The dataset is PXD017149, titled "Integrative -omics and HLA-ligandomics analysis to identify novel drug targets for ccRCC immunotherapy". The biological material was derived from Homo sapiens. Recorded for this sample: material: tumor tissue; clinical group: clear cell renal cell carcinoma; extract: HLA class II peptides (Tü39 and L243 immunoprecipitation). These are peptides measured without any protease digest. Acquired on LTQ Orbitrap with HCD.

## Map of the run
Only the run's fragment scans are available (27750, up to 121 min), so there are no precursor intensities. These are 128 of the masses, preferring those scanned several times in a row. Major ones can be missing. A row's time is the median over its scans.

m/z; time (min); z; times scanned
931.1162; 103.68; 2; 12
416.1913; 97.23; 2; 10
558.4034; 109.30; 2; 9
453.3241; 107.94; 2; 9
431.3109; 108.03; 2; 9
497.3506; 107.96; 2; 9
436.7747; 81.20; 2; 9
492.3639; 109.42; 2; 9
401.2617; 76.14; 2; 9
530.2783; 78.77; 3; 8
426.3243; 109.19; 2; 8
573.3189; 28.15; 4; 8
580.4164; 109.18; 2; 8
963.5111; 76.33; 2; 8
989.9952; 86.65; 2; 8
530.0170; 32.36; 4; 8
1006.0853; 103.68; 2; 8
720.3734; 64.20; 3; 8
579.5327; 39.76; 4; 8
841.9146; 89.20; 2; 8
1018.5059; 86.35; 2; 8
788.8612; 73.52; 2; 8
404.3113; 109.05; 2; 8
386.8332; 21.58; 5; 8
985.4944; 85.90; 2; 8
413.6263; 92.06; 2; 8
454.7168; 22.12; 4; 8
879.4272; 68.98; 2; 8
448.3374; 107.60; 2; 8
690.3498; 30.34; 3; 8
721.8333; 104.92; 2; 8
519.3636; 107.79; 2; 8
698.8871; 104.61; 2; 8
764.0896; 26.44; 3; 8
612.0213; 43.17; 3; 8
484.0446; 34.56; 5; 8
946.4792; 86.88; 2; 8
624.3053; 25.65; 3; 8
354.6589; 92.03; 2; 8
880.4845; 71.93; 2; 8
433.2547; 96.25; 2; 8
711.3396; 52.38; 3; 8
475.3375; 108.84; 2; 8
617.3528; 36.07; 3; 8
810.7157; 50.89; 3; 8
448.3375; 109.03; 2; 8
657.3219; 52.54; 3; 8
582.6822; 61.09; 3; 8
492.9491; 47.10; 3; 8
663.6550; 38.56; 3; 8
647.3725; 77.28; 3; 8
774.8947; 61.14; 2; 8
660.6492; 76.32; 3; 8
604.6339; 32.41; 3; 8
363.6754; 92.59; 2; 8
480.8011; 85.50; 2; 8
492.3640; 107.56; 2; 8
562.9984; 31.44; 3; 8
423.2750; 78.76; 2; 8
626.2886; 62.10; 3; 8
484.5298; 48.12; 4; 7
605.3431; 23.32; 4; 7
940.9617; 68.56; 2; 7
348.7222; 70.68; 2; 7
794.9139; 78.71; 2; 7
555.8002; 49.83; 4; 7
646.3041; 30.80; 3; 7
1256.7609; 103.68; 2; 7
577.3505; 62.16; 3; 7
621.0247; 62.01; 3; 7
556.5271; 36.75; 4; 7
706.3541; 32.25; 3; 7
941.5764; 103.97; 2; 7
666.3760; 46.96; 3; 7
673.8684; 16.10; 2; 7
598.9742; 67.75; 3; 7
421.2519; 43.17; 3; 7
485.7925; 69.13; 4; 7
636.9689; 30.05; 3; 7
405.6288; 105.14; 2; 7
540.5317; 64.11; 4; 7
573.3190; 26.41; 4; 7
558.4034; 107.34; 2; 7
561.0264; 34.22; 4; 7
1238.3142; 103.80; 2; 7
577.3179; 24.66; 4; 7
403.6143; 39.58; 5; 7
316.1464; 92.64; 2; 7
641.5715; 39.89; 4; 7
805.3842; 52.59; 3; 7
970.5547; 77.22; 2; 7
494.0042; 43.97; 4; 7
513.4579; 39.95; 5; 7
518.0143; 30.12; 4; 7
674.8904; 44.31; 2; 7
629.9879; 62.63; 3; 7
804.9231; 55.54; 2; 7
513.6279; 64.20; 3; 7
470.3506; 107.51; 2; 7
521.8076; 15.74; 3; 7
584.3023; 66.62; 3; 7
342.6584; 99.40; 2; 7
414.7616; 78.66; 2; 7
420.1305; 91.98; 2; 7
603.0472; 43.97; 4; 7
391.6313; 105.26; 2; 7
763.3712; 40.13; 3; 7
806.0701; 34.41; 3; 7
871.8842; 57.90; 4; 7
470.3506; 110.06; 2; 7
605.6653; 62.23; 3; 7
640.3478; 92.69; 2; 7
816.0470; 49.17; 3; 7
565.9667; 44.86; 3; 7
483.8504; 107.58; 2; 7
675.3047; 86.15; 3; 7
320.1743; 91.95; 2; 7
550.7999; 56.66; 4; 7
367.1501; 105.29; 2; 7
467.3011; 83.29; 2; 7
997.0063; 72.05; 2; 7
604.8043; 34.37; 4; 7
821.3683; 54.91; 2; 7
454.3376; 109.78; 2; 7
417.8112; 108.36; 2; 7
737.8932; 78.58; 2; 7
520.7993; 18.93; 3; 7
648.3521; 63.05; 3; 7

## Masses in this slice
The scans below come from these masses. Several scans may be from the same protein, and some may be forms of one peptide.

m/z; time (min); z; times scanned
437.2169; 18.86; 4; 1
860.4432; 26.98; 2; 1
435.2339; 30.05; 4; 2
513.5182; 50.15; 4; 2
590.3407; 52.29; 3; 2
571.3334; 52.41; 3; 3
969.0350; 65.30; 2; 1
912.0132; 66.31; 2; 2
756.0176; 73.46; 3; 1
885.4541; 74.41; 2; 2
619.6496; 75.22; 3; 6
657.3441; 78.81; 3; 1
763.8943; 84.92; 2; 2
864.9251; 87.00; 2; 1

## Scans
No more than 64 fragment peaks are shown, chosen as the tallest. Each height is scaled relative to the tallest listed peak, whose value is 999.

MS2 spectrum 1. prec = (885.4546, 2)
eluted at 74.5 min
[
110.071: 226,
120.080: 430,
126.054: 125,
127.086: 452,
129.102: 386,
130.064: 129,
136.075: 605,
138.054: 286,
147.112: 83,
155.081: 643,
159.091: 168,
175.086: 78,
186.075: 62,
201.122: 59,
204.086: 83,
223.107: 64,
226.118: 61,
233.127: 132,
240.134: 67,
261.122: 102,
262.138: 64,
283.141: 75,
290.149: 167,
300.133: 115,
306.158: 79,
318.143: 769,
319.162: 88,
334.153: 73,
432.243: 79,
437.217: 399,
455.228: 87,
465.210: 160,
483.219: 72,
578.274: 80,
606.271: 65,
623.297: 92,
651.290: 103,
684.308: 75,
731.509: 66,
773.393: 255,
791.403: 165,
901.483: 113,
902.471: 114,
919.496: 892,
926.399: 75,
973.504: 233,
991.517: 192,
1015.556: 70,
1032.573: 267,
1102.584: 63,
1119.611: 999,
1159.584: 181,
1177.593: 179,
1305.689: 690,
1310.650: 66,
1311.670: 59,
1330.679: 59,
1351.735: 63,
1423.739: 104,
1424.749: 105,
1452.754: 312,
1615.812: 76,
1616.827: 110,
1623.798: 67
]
Hits:
1) GPYFWSLPSRFLGDK - 99%
Fragment annotation: 147.112 = y1, 262.138 = y2, 319.162 = y3, 432.243 = y4, 919.496 = y8, 1032.573 = y9, 1119.611 = y10, 1305.689 = y11, 1452.754 = y12, 1615.812 = y13, 155.081 = b2, 318.143 = b3, 465.210 = b4, 651.290 = b5, 1623.798 = b14, 129.102 = y1-H2O, 901.483 = y8-H2O, 902.471 = y8-NH3, 1015.556 = y9-NH3, 1102.584 = y10-NH3, 300.133 = b3-H2O, 127.086 = a2, 290.149 = a3, 437.217 = a4, 623.297 = a5, 201.122 = int SL, 233.127 = int PY-CO, 261.122 = int PY, 306.158 = int FW-CO, 334.153 = int FW, 120.080 = imm(F), 136.075 = imm(Y), 159.091 = imm(W), 1616.827 = y13+i

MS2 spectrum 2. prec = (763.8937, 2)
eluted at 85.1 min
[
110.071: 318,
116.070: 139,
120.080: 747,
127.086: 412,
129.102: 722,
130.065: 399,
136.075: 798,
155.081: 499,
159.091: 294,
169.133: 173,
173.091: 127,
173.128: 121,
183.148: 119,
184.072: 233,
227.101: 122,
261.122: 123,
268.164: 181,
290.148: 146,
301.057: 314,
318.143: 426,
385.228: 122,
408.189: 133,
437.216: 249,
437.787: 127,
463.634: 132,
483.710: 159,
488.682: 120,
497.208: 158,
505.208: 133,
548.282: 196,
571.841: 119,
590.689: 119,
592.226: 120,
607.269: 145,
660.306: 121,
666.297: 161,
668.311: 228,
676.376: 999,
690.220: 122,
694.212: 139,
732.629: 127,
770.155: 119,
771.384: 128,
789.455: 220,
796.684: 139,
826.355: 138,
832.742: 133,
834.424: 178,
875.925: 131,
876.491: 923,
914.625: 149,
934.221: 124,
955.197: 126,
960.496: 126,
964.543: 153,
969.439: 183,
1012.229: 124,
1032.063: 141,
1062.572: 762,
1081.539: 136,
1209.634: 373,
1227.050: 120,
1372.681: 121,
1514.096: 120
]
Relative to scan 1, the neutral mass is about 243.12 Da lighter. Shared peaks include scan 1's b2 and b3. Shifted by that mass: that scan's y8 to 676.376 (y6 here), y9 to 789.455 (y7 here), y10 to 876.491 (y8 here), y11 to 1062.572 (y9 here), y12 to 1209.634 (y10 here).
Hits:
1) GPYFWSLPSRFLG - 99%
Fragment annotation: 676.376 = y6, 789.455 = y7, 876.491 = y8, 1062.572 = y9, 1209.634 = y10, 155.081 = b2, 318.143 = b3, 127.086 = a2, 290.148 = a3, 261.122 = int PY, 408.189 = int PYF, 120.080 = imm(F), 136.075 = imm(Y), 159.091 = imm(W)

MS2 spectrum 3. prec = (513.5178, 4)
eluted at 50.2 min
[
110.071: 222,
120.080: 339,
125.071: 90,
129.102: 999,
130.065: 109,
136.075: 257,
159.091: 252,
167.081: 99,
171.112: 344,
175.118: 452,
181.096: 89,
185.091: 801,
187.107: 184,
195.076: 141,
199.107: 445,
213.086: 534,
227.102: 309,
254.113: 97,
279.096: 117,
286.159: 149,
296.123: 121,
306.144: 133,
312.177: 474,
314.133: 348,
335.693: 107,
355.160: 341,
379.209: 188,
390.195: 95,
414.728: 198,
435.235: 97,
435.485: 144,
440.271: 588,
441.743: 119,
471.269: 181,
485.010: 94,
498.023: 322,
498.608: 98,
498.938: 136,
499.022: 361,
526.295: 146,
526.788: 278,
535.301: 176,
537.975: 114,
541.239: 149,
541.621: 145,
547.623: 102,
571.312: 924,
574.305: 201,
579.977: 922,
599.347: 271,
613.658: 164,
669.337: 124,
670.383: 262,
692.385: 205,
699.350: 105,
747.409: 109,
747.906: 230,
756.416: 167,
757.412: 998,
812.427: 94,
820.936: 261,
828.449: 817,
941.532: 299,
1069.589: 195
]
Hits:
1) DPTPEQWKQIASVMKHR - 99%
Fragment annotation: 175.118 = y1, 312.177 = y2, 440.271 = y3, 571.312 = y4, 286.159 = y4²⁺, 670.383 = y5, 335.693 = y5²⁺, 757.412 = y6, 379.209 = y6²⁺, 828.449 = y7, 414.728 = y7²⁺, 941.532 = y8, 471.269 = y8²⁺, 1069.589 = y9, 535.301 = y9²⁺, 599.347 = y10²⁺, 692.385 = y11²⁺, 756.416 = y12²⁺, 820.936 = y13²⁺, 547.623 = y13³⁺, 579.977 = y14³⁺, 435.235 = y14⁴⁺, 613.658 = y15³⁺, 213.086 = b2, 314.133 = b3, 526.295 = y9-H2O²⁺, 526.788 = y9-NH3²⁺, 747.409 = y12-H2O²⁺, 747.906 = y12-NH3²⁺, 812.427 = y13-NH3²⁺, 195.076 = b2-H2O, 296.123 = b3-H2O, 185.091 = a2, 171.112 = int PT-CO, 181.096 = int PT-H2O, 187.107 = int SV, 199.107 = int PT, 227.102 = int PE, 355.160 = int PEQ, 541.239 = int PEQW, 669.337 = int PEQWK, 110.071 = imm(H), 159.091 = imm(W), 435.485 = y14⁴⁺+i

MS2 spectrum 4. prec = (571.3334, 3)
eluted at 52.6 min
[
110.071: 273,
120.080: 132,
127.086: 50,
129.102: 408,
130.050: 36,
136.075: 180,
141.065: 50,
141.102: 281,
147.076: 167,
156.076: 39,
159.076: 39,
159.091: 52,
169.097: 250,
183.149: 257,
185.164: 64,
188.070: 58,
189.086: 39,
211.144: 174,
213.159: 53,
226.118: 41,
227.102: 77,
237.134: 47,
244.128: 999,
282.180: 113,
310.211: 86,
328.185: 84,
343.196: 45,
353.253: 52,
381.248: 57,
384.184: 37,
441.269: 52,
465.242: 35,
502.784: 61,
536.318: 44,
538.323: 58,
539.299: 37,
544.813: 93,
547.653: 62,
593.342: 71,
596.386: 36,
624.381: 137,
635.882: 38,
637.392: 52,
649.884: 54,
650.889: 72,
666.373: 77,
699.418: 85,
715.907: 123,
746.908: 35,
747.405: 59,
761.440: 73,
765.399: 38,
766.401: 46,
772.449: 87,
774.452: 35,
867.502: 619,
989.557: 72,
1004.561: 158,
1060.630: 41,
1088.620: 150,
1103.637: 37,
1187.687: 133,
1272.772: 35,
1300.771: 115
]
Hits:
1) APLVVEVHPARSIVPQ - 99%
Fragment annotation: 147.076 = y1, 244.128 = y2, 343.196 = y3, 699.418 = y6, 867.502 = y8, 1004.561 = y9, 502.784 = y9²⁺, 1103.637 = y10, 666.373 = y12²⁺, 715.907 = y13²⁺, 772.449 = y14²⁺, 547.653 = y15³⁺, 169.097 = b2, 282.180 = b3, 381.248 = b4, 130.050 = y1-NH3, 226.118 = y2-H2O, 227.102 = y2-NH3, 774.452 = b15-H2O²⁺, 141.102 = a2, 353.253 = a4, 183.149 = int PL-CO, 185.164 = int LV-CO, 211.144 = int PL, 213.159 = int LV, 237.134 = int VH, 310.211 = int PLV, 328.185 = int VVE, 441.269 = int LVVE, 465.242 = int VEVH, 538.323 = int PLVVE, 624.381 = int PARSIV, 637.392 = int PLVVEV, 110.071 = imm(H)

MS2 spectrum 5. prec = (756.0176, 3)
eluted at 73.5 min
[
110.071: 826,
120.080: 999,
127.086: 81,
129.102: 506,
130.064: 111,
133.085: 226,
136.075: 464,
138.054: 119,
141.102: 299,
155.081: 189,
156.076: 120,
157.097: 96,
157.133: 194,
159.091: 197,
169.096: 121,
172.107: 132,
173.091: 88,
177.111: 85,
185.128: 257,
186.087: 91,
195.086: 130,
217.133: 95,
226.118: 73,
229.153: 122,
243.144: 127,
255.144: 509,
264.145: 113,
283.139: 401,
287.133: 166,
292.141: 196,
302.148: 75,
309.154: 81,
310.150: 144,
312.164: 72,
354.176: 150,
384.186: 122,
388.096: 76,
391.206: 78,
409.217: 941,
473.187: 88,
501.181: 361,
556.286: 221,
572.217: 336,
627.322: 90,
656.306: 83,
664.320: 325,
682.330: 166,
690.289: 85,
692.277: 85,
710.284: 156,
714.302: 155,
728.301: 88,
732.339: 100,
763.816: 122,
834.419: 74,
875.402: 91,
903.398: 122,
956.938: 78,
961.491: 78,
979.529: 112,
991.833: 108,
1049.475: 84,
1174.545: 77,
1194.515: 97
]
Hits:
1) APGQYGAYFHDDGFLAFPGHV - 99%
Fragment annotation: 255.144 = y2, 312.164 = y3, 409.217 = y4, 556.286 = y5, 627.322 = y6, 1174.545 = y11, 656.306 = y12²⁺, 875.402 = y16²⁺, 956.938 = y17²⁺, 1049.475 = y19²⁺, 169.096 = b2, 226.118 = b3, 354.176 = b4, 690.289 = b13²⁺, 763.816 = b14²⁺, 391.206 = y4-H2O, 141.102 = a2, 127.086 = int PG-CO, 155.081 = int PG, 157.133 = int LA-CO, 185.128 = int LA, 186.087 = int GQ, 195.086 = int GH, 283.139 = int PGQ, 292.141 = int PGH, 302.148 = int FPG, 110.071 = imm(H), 120.080 = imm(F), 136.075 = imm(Y)

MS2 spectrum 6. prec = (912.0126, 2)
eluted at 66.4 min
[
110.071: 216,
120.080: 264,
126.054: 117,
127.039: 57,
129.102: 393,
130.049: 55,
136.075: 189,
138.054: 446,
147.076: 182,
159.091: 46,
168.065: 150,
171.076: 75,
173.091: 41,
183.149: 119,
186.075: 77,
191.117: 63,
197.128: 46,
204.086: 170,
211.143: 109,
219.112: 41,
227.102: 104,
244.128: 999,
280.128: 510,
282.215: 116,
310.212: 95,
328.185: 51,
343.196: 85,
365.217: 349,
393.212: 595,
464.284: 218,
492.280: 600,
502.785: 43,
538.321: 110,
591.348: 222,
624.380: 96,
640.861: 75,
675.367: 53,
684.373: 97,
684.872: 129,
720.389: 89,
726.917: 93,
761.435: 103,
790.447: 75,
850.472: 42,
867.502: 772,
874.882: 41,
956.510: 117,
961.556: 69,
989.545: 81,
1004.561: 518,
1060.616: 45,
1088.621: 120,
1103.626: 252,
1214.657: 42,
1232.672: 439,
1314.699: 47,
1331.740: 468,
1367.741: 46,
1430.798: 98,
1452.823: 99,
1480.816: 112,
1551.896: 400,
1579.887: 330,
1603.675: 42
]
Against scan 4, the neutral mass is about 111.03 Da heavier. Shared peaks include scan 4's y1, y2, y3, y8, y9, y9²⁺ and y10. Shifted by that mass: scan 4's b2 to 280.128 (b3 here), b3 to 393.212 (b4 here), b4 to 492.280 (b5 here).
Hits:
1) [Gln->pyro-Glu]-QAPLVVEVHPARSIVPQ - 99%
Fragment annotation: 147.076 = y1, 244.128 = y2, 343.196 = y3, 867.502 = y8, 1004.561 = y9, 502.785 = y9²⁺, 1103.626 = y10, 1232.672 = y11, 1331.740 = y12, 1430.798 = y13, 280.128 = b3, 393.212 = b4, 492.280 = b5, 591.348 = b6, 720.389 = b7, 956.510 = b9, 640.861 = b12²⁺, 1367.741 = b13, 684.373 = b13²⁺, 1480.816 = b14, 1579.887 = b15, 790.447 = b15²⁺, 130.049 = y1-NH3, 227.102 = y2-NH3, 850.472 = y8-NH3, 1214.657 = y11-H2O, 1314.699 = y12-NH3, 675.367 = b13-H2O²⁺, 365.217 = a4, 464.284 = a5, 1452.823 = a14, 1551.896 = a15, 183.149 = int PL-CO, 197.128 = int VP, 211.143 = int PL, 310.212 = int PLV, 328.185 = int VVE, 538.321 = int PLVVE, 624.380 = int PARSIV, 110.071 = imm(H), 684.872 = b13²⁺+i

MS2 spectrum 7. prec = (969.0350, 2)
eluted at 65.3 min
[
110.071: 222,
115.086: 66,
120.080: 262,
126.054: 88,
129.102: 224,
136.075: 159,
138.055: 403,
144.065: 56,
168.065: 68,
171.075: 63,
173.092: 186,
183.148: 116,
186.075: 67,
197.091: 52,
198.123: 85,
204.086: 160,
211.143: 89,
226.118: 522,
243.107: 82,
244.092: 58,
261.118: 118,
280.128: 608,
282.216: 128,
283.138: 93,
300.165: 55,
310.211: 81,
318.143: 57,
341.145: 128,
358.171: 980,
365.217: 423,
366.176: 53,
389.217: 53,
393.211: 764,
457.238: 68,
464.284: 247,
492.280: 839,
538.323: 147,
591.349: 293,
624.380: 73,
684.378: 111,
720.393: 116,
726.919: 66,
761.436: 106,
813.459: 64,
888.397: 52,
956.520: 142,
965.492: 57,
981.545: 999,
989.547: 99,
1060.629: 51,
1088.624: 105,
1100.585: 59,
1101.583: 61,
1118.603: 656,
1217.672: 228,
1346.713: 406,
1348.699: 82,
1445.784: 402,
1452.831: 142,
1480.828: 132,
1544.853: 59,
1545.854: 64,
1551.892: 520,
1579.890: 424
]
Compared with scan 6, this peptide measures about 114.04 Da heavier. The peaks in common include that scan's b4, b5, b6, b7, b9, b13²⁺, b14 and b15. Moved by the same mass: scan 6's y1 to 261.118 (y3 here), y2 to 358.171 (y4 here), y3 to 457.238 (y5 here), y8 to 981.545 (y10 here), y9 to 1118.603 (y11 here).
Hits:
1) [Gln->pyro-Glu]-QAPLVVEVHPARSIVPQGG - 99%
Fragment annotation: 261.118 = y3, 358.171 = y4, 457.238 = y5, 813.459 = y8, 981.545 = y10, 1118.603 = y11, 1217.672 = y12, 1346.713 = y13, 1445.784 = y14, 1544.853 = y15, 280.128 = b3, 393.211 = b4, 492.280 = b5, 591.349 = b6, 720.393 = b7, 956.520 = b9, 684.378 = b13²⁺, 1480.828 = b14, 1579.890 = b15, 243.107 = y3-H2O, 244.092 = y3-NH3, 341.145 = y4-NH3, 1100.585 = y11-H2O, 1101.583 = y11-NH3, 365.217 = a4, 464.284 = a5, 1452.831 = a14, 1551.892 = a15, 183.148 = int PL-CO, 198.123 = int PQ-CO, 211.143 = int PL, 226.118 = int PQ, 283.138 = int PQG, 310.211 = int PLV, 366.176 = int EVH, 538.323 = int PLVVE, 624.380 = int PARSIV, 110.071 = imm(H), 1545.854 = y15+i

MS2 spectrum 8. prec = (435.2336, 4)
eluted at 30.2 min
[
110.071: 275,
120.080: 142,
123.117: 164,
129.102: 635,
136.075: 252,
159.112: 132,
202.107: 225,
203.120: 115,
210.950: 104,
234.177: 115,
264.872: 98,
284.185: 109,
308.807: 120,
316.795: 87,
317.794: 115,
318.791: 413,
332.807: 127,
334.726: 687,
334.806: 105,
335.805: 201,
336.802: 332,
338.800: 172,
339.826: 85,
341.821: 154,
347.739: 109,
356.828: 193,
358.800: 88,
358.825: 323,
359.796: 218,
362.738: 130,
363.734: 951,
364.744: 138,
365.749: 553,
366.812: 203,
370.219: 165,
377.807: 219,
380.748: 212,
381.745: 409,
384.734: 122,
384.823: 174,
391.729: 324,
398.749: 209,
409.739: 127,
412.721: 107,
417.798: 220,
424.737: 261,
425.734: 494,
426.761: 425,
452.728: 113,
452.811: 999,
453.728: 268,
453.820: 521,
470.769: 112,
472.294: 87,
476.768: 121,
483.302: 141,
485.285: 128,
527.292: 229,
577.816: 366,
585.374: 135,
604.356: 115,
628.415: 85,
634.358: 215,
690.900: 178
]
Hits: unassigned

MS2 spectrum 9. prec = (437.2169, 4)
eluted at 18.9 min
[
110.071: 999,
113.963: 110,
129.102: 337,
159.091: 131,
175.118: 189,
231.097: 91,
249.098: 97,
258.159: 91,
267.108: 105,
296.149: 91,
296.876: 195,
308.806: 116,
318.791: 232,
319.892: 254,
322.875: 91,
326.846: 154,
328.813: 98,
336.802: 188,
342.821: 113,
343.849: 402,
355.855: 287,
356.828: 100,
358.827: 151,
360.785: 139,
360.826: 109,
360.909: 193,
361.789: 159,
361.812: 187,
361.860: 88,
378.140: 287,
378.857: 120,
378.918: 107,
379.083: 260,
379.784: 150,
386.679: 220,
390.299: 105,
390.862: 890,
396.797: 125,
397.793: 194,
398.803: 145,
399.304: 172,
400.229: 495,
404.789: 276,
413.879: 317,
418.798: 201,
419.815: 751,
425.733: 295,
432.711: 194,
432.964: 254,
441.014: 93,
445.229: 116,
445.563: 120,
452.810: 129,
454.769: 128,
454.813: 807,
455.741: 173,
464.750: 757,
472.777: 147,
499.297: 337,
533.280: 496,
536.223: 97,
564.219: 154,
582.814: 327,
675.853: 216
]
Hits:
1) EEHWVHESGRPVQR - 98%
Fragment annotation: 175.118 = y1, 499.297 = y4, 400.229 = y7²⁺, 464.750 = y8²⁺, 533.280 = y9²⁺, 355.855 = y9³⁺, 582.814 = y10²⁺, 675.853 = y11²⁺, 455.741 = y8-H2O²⁺, 378.140 = b3-H2O, 564.219 = b4-H2O, 231.097 = a2, 432.711 = prec-H2O⁴⁺, 432.964 = prec-NH3⁴⁺, 110.071 = imm(H), 159.091 = imm(W)

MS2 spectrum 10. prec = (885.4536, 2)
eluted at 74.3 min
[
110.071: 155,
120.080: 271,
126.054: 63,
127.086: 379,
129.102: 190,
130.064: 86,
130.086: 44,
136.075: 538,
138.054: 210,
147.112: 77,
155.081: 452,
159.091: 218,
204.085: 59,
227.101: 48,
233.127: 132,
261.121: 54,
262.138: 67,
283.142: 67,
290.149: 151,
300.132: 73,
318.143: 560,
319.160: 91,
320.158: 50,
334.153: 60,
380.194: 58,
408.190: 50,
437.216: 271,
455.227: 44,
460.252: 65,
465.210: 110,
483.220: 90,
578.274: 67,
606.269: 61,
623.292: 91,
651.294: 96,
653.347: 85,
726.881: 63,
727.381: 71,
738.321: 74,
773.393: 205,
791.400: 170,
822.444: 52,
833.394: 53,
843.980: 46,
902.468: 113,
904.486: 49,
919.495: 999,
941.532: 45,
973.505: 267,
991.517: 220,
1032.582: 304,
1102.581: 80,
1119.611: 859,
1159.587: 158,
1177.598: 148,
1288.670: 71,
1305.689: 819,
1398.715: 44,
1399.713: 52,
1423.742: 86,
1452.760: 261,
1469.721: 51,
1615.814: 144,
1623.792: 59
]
Same precursor as scan 1 and at about the same time. The peaks in common include that scan's y2, y3, y8, y9, y10, y11, y12 and y13.
Hits:
1) GPYFWSLPSRFLGDK - 99%
Fragment annotation: 147.112 = y1, 262.138 = y2, 319.160 = y3, 822.444 = y7, 919.495 = y8, 460.252 = y8²⁺, 1032.582 = y9, 1119.611 = y10, 1305.689 = y11, 653.347 = y11²⁺, 1452.760 = y12, 726.881 = y12²⁺, 1615.814 = y13, 155.081 = b2, 318.143 = b3, 465.210 = b4, 651.294 = b5, 738.321 = b6, 1623.792 = b14, 129.102 = y1-H2O, 130.086 = y1-NH3, 902.468 = y8-NH3, 1102.581 = y10-NH3, 1288.670 = y11-NH3, 300.132 = b3-H2O, 833.394 = b7-H2O, 127.086 = a2, 290.149 = a3, 437.216 = a4, 623.292 = a5, 233.127 = int PY-CO, 261.121 = int PY, 334.153 = int FW, 408.190 = int PYF, 120.080 = imm(F), 136.075 = imm(Y), 159.091 = imm(W), 727.381 = y12²⁺+i

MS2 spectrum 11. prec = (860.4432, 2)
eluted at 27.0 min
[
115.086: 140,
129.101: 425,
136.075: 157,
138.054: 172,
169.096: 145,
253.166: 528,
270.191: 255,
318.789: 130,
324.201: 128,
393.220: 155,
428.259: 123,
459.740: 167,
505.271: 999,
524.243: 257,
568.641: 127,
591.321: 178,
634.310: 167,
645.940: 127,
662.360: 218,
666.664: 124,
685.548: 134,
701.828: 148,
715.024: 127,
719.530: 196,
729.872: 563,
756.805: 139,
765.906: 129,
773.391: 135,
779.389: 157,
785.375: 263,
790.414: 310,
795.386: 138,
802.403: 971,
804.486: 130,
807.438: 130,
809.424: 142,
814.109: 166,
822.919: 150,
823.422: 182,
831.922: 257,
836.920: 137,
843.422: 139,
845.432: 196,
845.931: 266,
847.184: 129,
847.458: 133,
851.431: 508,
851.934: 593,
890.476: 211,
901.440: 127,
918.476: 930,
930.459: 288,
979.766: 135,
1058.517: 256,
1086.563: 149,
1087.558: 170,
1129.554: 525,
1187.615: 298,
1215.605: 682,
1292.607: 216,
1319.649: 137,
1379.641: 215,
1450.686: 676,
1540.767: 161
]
Hits:
1) IRASYAQQPAESRVSG - 99%
Fragment annotation: 505.271 = y5, 634.310 = y6, 802.403 = y8, 930.459 = y9, 1058.517 = y10, 1129.554 = y11, 1292.607 = y12, 1379.641 = y13, 1450.686 = y14, 270.191 = b2, 428.259 = b4, 591.321 = b5, 662.360 = b6, 790.414 = b7, 918.476 = b8, 459.740 = b8²⁺, 1086.563 = b10, 1215.605 = b11, 729.872 = b13²⁺, 822.919 = b15²⁺, 785.375 = y8-NH3, 795.386 = y15-NH3²⁺, 253.166 = b2-NH3, 324.201 = b3-NH3, 773.391 = b7-NH3, 901.440 = b8-NH3, 1540.767 = b14-NH3, 890.476 = a8, 1187.615 = a11, 851.431 = prec-H2O²⁺, 169.096 = int PA, 136.075 = imm(Y), 823.422 = b15²⁺+i, 851.934 = prec-H2O²⁺+i, 1087.558 = b10+i

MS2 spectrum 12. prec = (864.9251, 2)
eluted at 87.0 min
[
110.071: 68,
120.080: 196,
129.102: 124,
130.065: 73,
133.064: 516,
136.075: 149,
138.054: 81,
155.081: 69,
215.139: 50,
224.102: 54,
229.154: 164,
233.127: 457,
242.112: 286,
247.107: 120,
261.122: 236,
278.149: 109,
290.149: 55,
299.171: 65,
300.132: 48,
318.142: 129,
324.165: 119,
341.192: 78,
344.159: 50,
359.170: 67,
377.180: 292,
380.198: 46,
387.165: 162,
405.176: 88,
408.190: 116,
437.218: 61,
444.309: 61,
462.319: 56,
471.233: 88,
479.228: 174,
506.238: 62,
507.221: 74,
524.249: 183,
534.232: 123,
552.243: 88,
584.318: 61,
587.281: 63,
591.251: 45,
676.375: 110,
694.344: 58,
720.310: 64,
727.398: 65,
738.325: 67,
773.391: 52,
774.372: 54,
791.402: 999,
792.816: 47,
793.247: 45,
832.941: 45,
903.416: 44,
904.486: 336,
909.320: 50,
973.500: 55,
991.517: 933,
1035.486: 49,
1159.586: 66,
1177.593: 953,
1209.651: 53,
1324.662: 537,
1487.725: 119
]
Hits:
1) SGPYFWSLPSRFLGD - 99%
Fragment annotation: 694.344 = y6, 791.402 = y7, 904.486 = y8, 991.517 = y9, 1177.593 = y10, 1324.662 = y11, 1487.725 = y12, 242.112 = b3, 405.176 = b4, 552.243 = b5, 738.325 = b6, 1035.486 = b9, 773.391 = y7-H2O, 774.372 = y7-NH3, 973.500 = y9-H2O, 1159.586 = y10-H2O, 224.102 = b3-H2O, 387.165 = b4-H2O, 534.232 = b5-H2O, 720.310 = b6-H2O, 377.180 = a4, 524.249 = a5, 155.081 = int GP, 233.127 = int PY-CO, 261.122 = int PY, 318.142 = int GPY, 341.192 = int PSR, 408.190 = int PYF, 120.080 = imm(F), 136.075 = imm(Y)

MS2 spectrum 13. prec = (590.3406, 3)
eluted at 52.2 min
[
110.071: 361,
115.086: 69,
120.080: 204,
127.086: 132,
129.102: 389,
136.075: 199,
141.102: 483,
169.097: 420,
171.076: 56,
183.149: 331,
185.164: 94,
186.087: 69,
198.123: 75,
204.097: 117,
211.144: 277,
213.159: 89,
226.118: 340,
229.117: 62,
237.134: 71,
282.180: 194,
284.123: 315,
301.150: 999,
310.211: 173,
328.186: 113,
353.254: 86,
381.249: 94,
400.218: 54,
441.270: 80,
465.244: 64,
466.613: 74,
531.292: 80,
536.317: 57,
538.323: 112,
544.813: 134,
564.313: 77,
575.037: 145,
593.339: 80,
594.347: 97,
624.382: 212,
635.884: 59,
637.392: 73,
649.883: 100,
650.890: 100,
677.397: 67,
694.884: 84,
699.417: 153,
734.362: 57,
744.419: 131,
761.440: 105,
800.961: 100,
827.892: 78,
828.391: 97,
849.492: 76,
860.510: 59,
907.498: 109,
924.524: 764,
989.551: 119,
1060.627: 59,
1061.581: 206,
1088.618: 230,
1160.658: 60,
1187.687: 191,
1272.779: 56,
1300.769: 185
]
Relative to scan 4, the neutral mass is about 57.02 Da heavier. Recurring here: scan 4's b2, b3 and b4. Shifted by that mass: scan 4's y1 to 204.097 (y2 here), y2 to 301.150 (y3 here), y3 to 400.218 (y4 here), y8 to 924.524 (y9 here), y9 to 1061.581 (y10 here).
Hits:
1) APLVVEVHPARSIVPQG - 99%
Fragment annotation: 204.097 = y2, 301.150 = y3, 400.218 = y4, 924.524 = y9, 1061.581 = y10, 531.292 = y10²⁺, 1160.658 = y11, 694.884 = y13²⁺, 744.419 = y14²⁺, 800.961 = y15²⁺, 849.492 = y16²⁺, 169.097 = b2, 282.180 = b3, 381.249 = b4, 186.087 = y2-H2O, 284.123 = y3-NH3, 907.498 = y9-NH3, 141.102 = a2, 353.254 = a4, 183.149 = int PL-CO, 185.164 = int LV-CO, 198.123 = int PQ-CO, 211.144 = int PL, 213.159 = int LV, 226.118 = int PQ, 229.117 = int VE, 237.134 = int VH, 310.211 = int PLV, 328.186 = int VVE, 441.270 = int LVVE, 465.244 = int VEVH, 538.323 = int PLVVE, 624.382 = int PARSIV, 637.392 = int PLVVEV, 110.071 = imm(H)

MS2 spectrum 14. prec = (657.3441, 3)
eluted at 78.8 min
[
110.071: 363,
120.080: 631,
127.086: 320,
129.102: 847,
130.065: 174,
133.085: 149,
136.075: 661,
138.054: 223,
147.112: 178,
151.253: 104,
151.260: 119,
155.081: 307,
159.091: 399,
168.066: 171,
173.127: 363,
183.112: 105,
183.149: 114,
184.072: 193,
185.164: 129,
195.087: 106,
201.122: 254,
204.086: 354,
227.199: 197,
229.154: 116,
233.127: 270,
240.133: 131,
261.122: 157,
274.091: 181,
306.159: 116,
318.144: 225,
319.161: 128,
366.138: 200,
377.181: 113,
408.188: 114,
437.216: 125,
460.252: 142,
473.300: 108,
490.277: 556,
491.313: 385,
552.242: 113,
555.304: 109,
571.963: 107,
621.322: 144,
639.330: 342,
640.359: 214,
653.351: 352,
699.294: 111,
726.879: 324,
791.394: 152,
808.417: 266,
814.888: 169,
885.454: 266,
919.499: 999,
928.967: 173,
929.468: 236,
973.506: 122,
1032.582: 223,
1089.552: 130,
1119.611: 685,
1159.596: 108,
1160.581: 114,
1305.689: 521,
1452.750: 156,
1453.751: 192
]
Compared with scan 1, this peptide measures about 200.12 Da heavier. Shared peaks include scan 1's y1, y3, y8, y9, y10, y11 and y12.
Hits:
1) LSGPYFWSLPSRFLGDK - 99%
Fragment annotation: 147.112 = y1, 319.161 = y3, 919.499 = y8, 460.252 = y8²⁺, 1032.582 = y9, 1119.611 = y10, 1305.689 = y11, 653.351 = y11²⁺, 1452.750 = y12, 726.879 = y12²⁺, 808.417 = y13²⁺, 885.454 = y15²⁺, 928.967 = y16²⁺, 201.122 = b2, 129.102 = y1-H2O, 183.112 = b2-H2O, 240.133 = b3-H2O, 173.127 = a2, 127.086 = int GP-CO, 155.081 = int GP, 233.127 = int PY-CO, 261.122 = int PY, 318.144 = int GPY, 408.188 = int PYF, 120.080 = imm(F), 136.075 = imm(Y), 159.091 = imm(W), 929.468 = y16²⁺+i, 1453.751 = y12+i

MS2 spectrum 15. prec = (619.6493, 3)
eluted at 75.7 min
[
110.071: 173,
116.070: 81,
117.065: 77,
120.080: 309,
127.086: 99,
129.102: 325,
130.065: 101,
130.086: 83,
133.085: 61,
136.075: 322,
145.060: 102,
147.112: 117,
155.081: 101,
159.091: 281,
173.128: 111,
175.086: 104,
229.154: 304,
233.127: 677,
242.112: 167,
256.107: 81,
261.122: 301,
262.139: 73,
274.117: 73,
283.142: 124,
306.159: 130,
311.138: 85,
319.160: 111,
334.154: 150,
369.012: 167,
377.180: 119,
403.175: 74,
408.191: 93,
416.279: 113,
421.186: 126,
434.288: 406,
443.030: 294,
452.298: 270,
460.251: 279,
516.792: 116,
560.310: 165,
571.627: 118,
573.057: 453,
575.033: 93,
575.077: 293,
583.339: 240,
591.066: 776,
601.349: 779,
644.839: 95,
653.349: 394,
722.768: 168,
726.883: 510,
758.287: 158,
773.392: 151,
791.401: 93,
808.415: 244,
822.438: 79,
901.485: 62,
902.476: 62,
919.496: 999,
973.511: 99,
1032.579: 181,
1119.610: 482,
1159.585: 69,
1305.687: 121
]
Against scan 1, this peptide measures about 87.03 Da heavier. Shared peaks include that scan's y1, y2, y3, y8, y9, y10 and y11. Shifted by that mass: scan 1's b2 to 242.112 (b3 here).
Hits:
1) SGPYFWSLPSRFLGDK - 99%
Fragment annotation: 147.112 = y1, 262.139 = y2, 319.160 = y3, 822.438 = y7, 919.496 = y8, 460.251 = y8²⁺, 1032.579 = y9, 516.792 = y9²⁺, 1119.610 = y10, 560.310 = y10²⁺, 1305.687 = y11, 653.349 = y11²⁺, 726.883 = y12²⁺, 808.415 = y13²⁺, 571.627 = y14³⁺, 145.060 = b2, 242.112 = b3, 129.102 = y1-H2O, 130.086 = y1-NH3, 901.485 = y8-H2O, 902.476 = y8-NH3, 644.839 = y11-NH3²⁺, 117.065 = a2, 403.175 = int FWS-H2O, 408.191 = int PYF, 421.186 = int FWS, 120.080 = imm(F), 136.075 = imm(Y), 159.091 = imm(W)

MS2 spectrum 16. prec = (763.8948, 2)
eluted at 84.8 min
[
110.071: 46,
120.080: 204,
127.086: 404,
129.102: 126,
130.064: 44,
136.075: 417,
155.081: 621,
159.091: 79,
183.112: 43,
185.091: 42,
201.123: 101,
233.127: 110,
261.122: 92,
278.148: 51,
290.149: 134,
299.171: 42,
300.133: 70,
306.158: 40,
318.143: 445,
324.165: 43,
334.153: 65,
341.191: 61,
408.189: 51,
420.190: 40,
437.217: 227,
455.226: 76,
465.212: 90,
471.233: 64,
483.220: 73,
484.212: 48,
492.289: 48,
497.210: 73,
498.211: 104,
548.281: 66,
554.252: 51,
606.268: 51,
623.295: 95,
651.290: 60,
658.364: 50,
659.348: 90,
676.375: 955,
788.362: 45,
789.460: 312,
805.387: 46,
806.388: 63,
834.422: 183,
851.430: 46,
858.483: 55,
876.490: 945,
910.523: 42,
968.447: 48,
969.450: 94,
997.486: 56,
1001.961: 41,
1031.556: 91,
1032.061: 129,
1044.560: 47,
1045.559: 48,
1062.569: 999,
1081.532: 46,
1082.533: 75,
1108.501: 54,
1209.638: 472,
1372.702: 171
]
Same precursor as scan 2 and at about the same time. Recurring here: that scan's b2, b3, y6, y7, y8, y9 and y10.
Hits:
1) GPYFWSLPSRFLG - 99%
Fragment annotation: 492.289 = y4, 676.375 = y6, 789.460 = y7, 876.490 = y8, 1062.569 = y9, 1209.638 = y10, 1372.702 = y11, 155.081 = b2, 318.143 = b3, 465.212 = b4, 651.290 = b5, 658.364 = y6-H2O, 659.348 = y6-NH3, 858.483 = y8-H2O, 1044.560 = y9-H2O, 300.133 = b3-H2O, 127.086 = a2, 290.149 = a3, 437.217 = a4, 623.295 = a5, 183.112 = int SL-H2O, 185.091 = int PS, 201.123 = int SL, 233.127 = int PY-CO, 261.122 = int PY, 306.158 = int FW-CO, 334.153 = int FW, 341.191 = int PSR, 408.189 = int PYF, 120.080 = imm(F), 136.075 = imm(Y), 159.091 = imm(W), 1045.559 = y9-H2O+i

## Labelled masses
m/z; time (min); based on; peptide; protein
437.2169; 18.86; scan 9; EEHWVHESGRPVQR; HSPG2
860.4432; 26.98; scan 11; IRASYAQQPAESRVSG; HSPG2
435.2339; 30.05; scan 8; unassigned; -
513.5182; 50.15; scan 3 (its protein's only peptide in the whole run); DPTPEQWKQIASVMKHR; GOT1 (rests on one peptide)
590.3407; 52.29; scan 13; APLVVEVHPARSIVPQG; HSPG2
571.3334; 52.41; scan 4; APLVVEVHPARSIVPQ; HSPG2
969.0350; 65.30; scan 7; [Gln->pyro-Glu]-QAPLVVEVHPARSIVPQGG; HSPG2
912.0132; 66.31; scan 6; [Gln->pyro-Glu]-QAPLVVEVHPARSIVPQ; HSPG2
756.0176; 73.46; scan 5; APGQYGAYFHDDGFLAFPGHV; HSPG2
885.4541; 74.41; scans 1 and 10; GPYFWSLPSRFLGDK; HSPG2
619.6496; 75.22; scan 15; SGPYFWSLPSRFLGDK; HSPG2
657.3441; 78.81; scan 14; LSGPYFWSLPSRFLGDK; HSPG2
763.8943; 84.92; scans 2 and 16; GPYFWSLPSRFLG; HSPG2
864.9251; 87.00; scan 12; SGPYFWSLPSRFLGD; HSPG2

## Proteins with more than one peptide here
- Scans 1, 2, 4, 5, 6, 7, 9, 10, 11, 12, 13, 14, 15 and 16: 12 peptides of Basement membrane-specific heparan sulfate proteoglycan core protein (HSPG2, P98160). These scans cover residues 666-679, 985-1001, 1089-1104, 1674-1692 and 4198-4218 of its 4391 residues.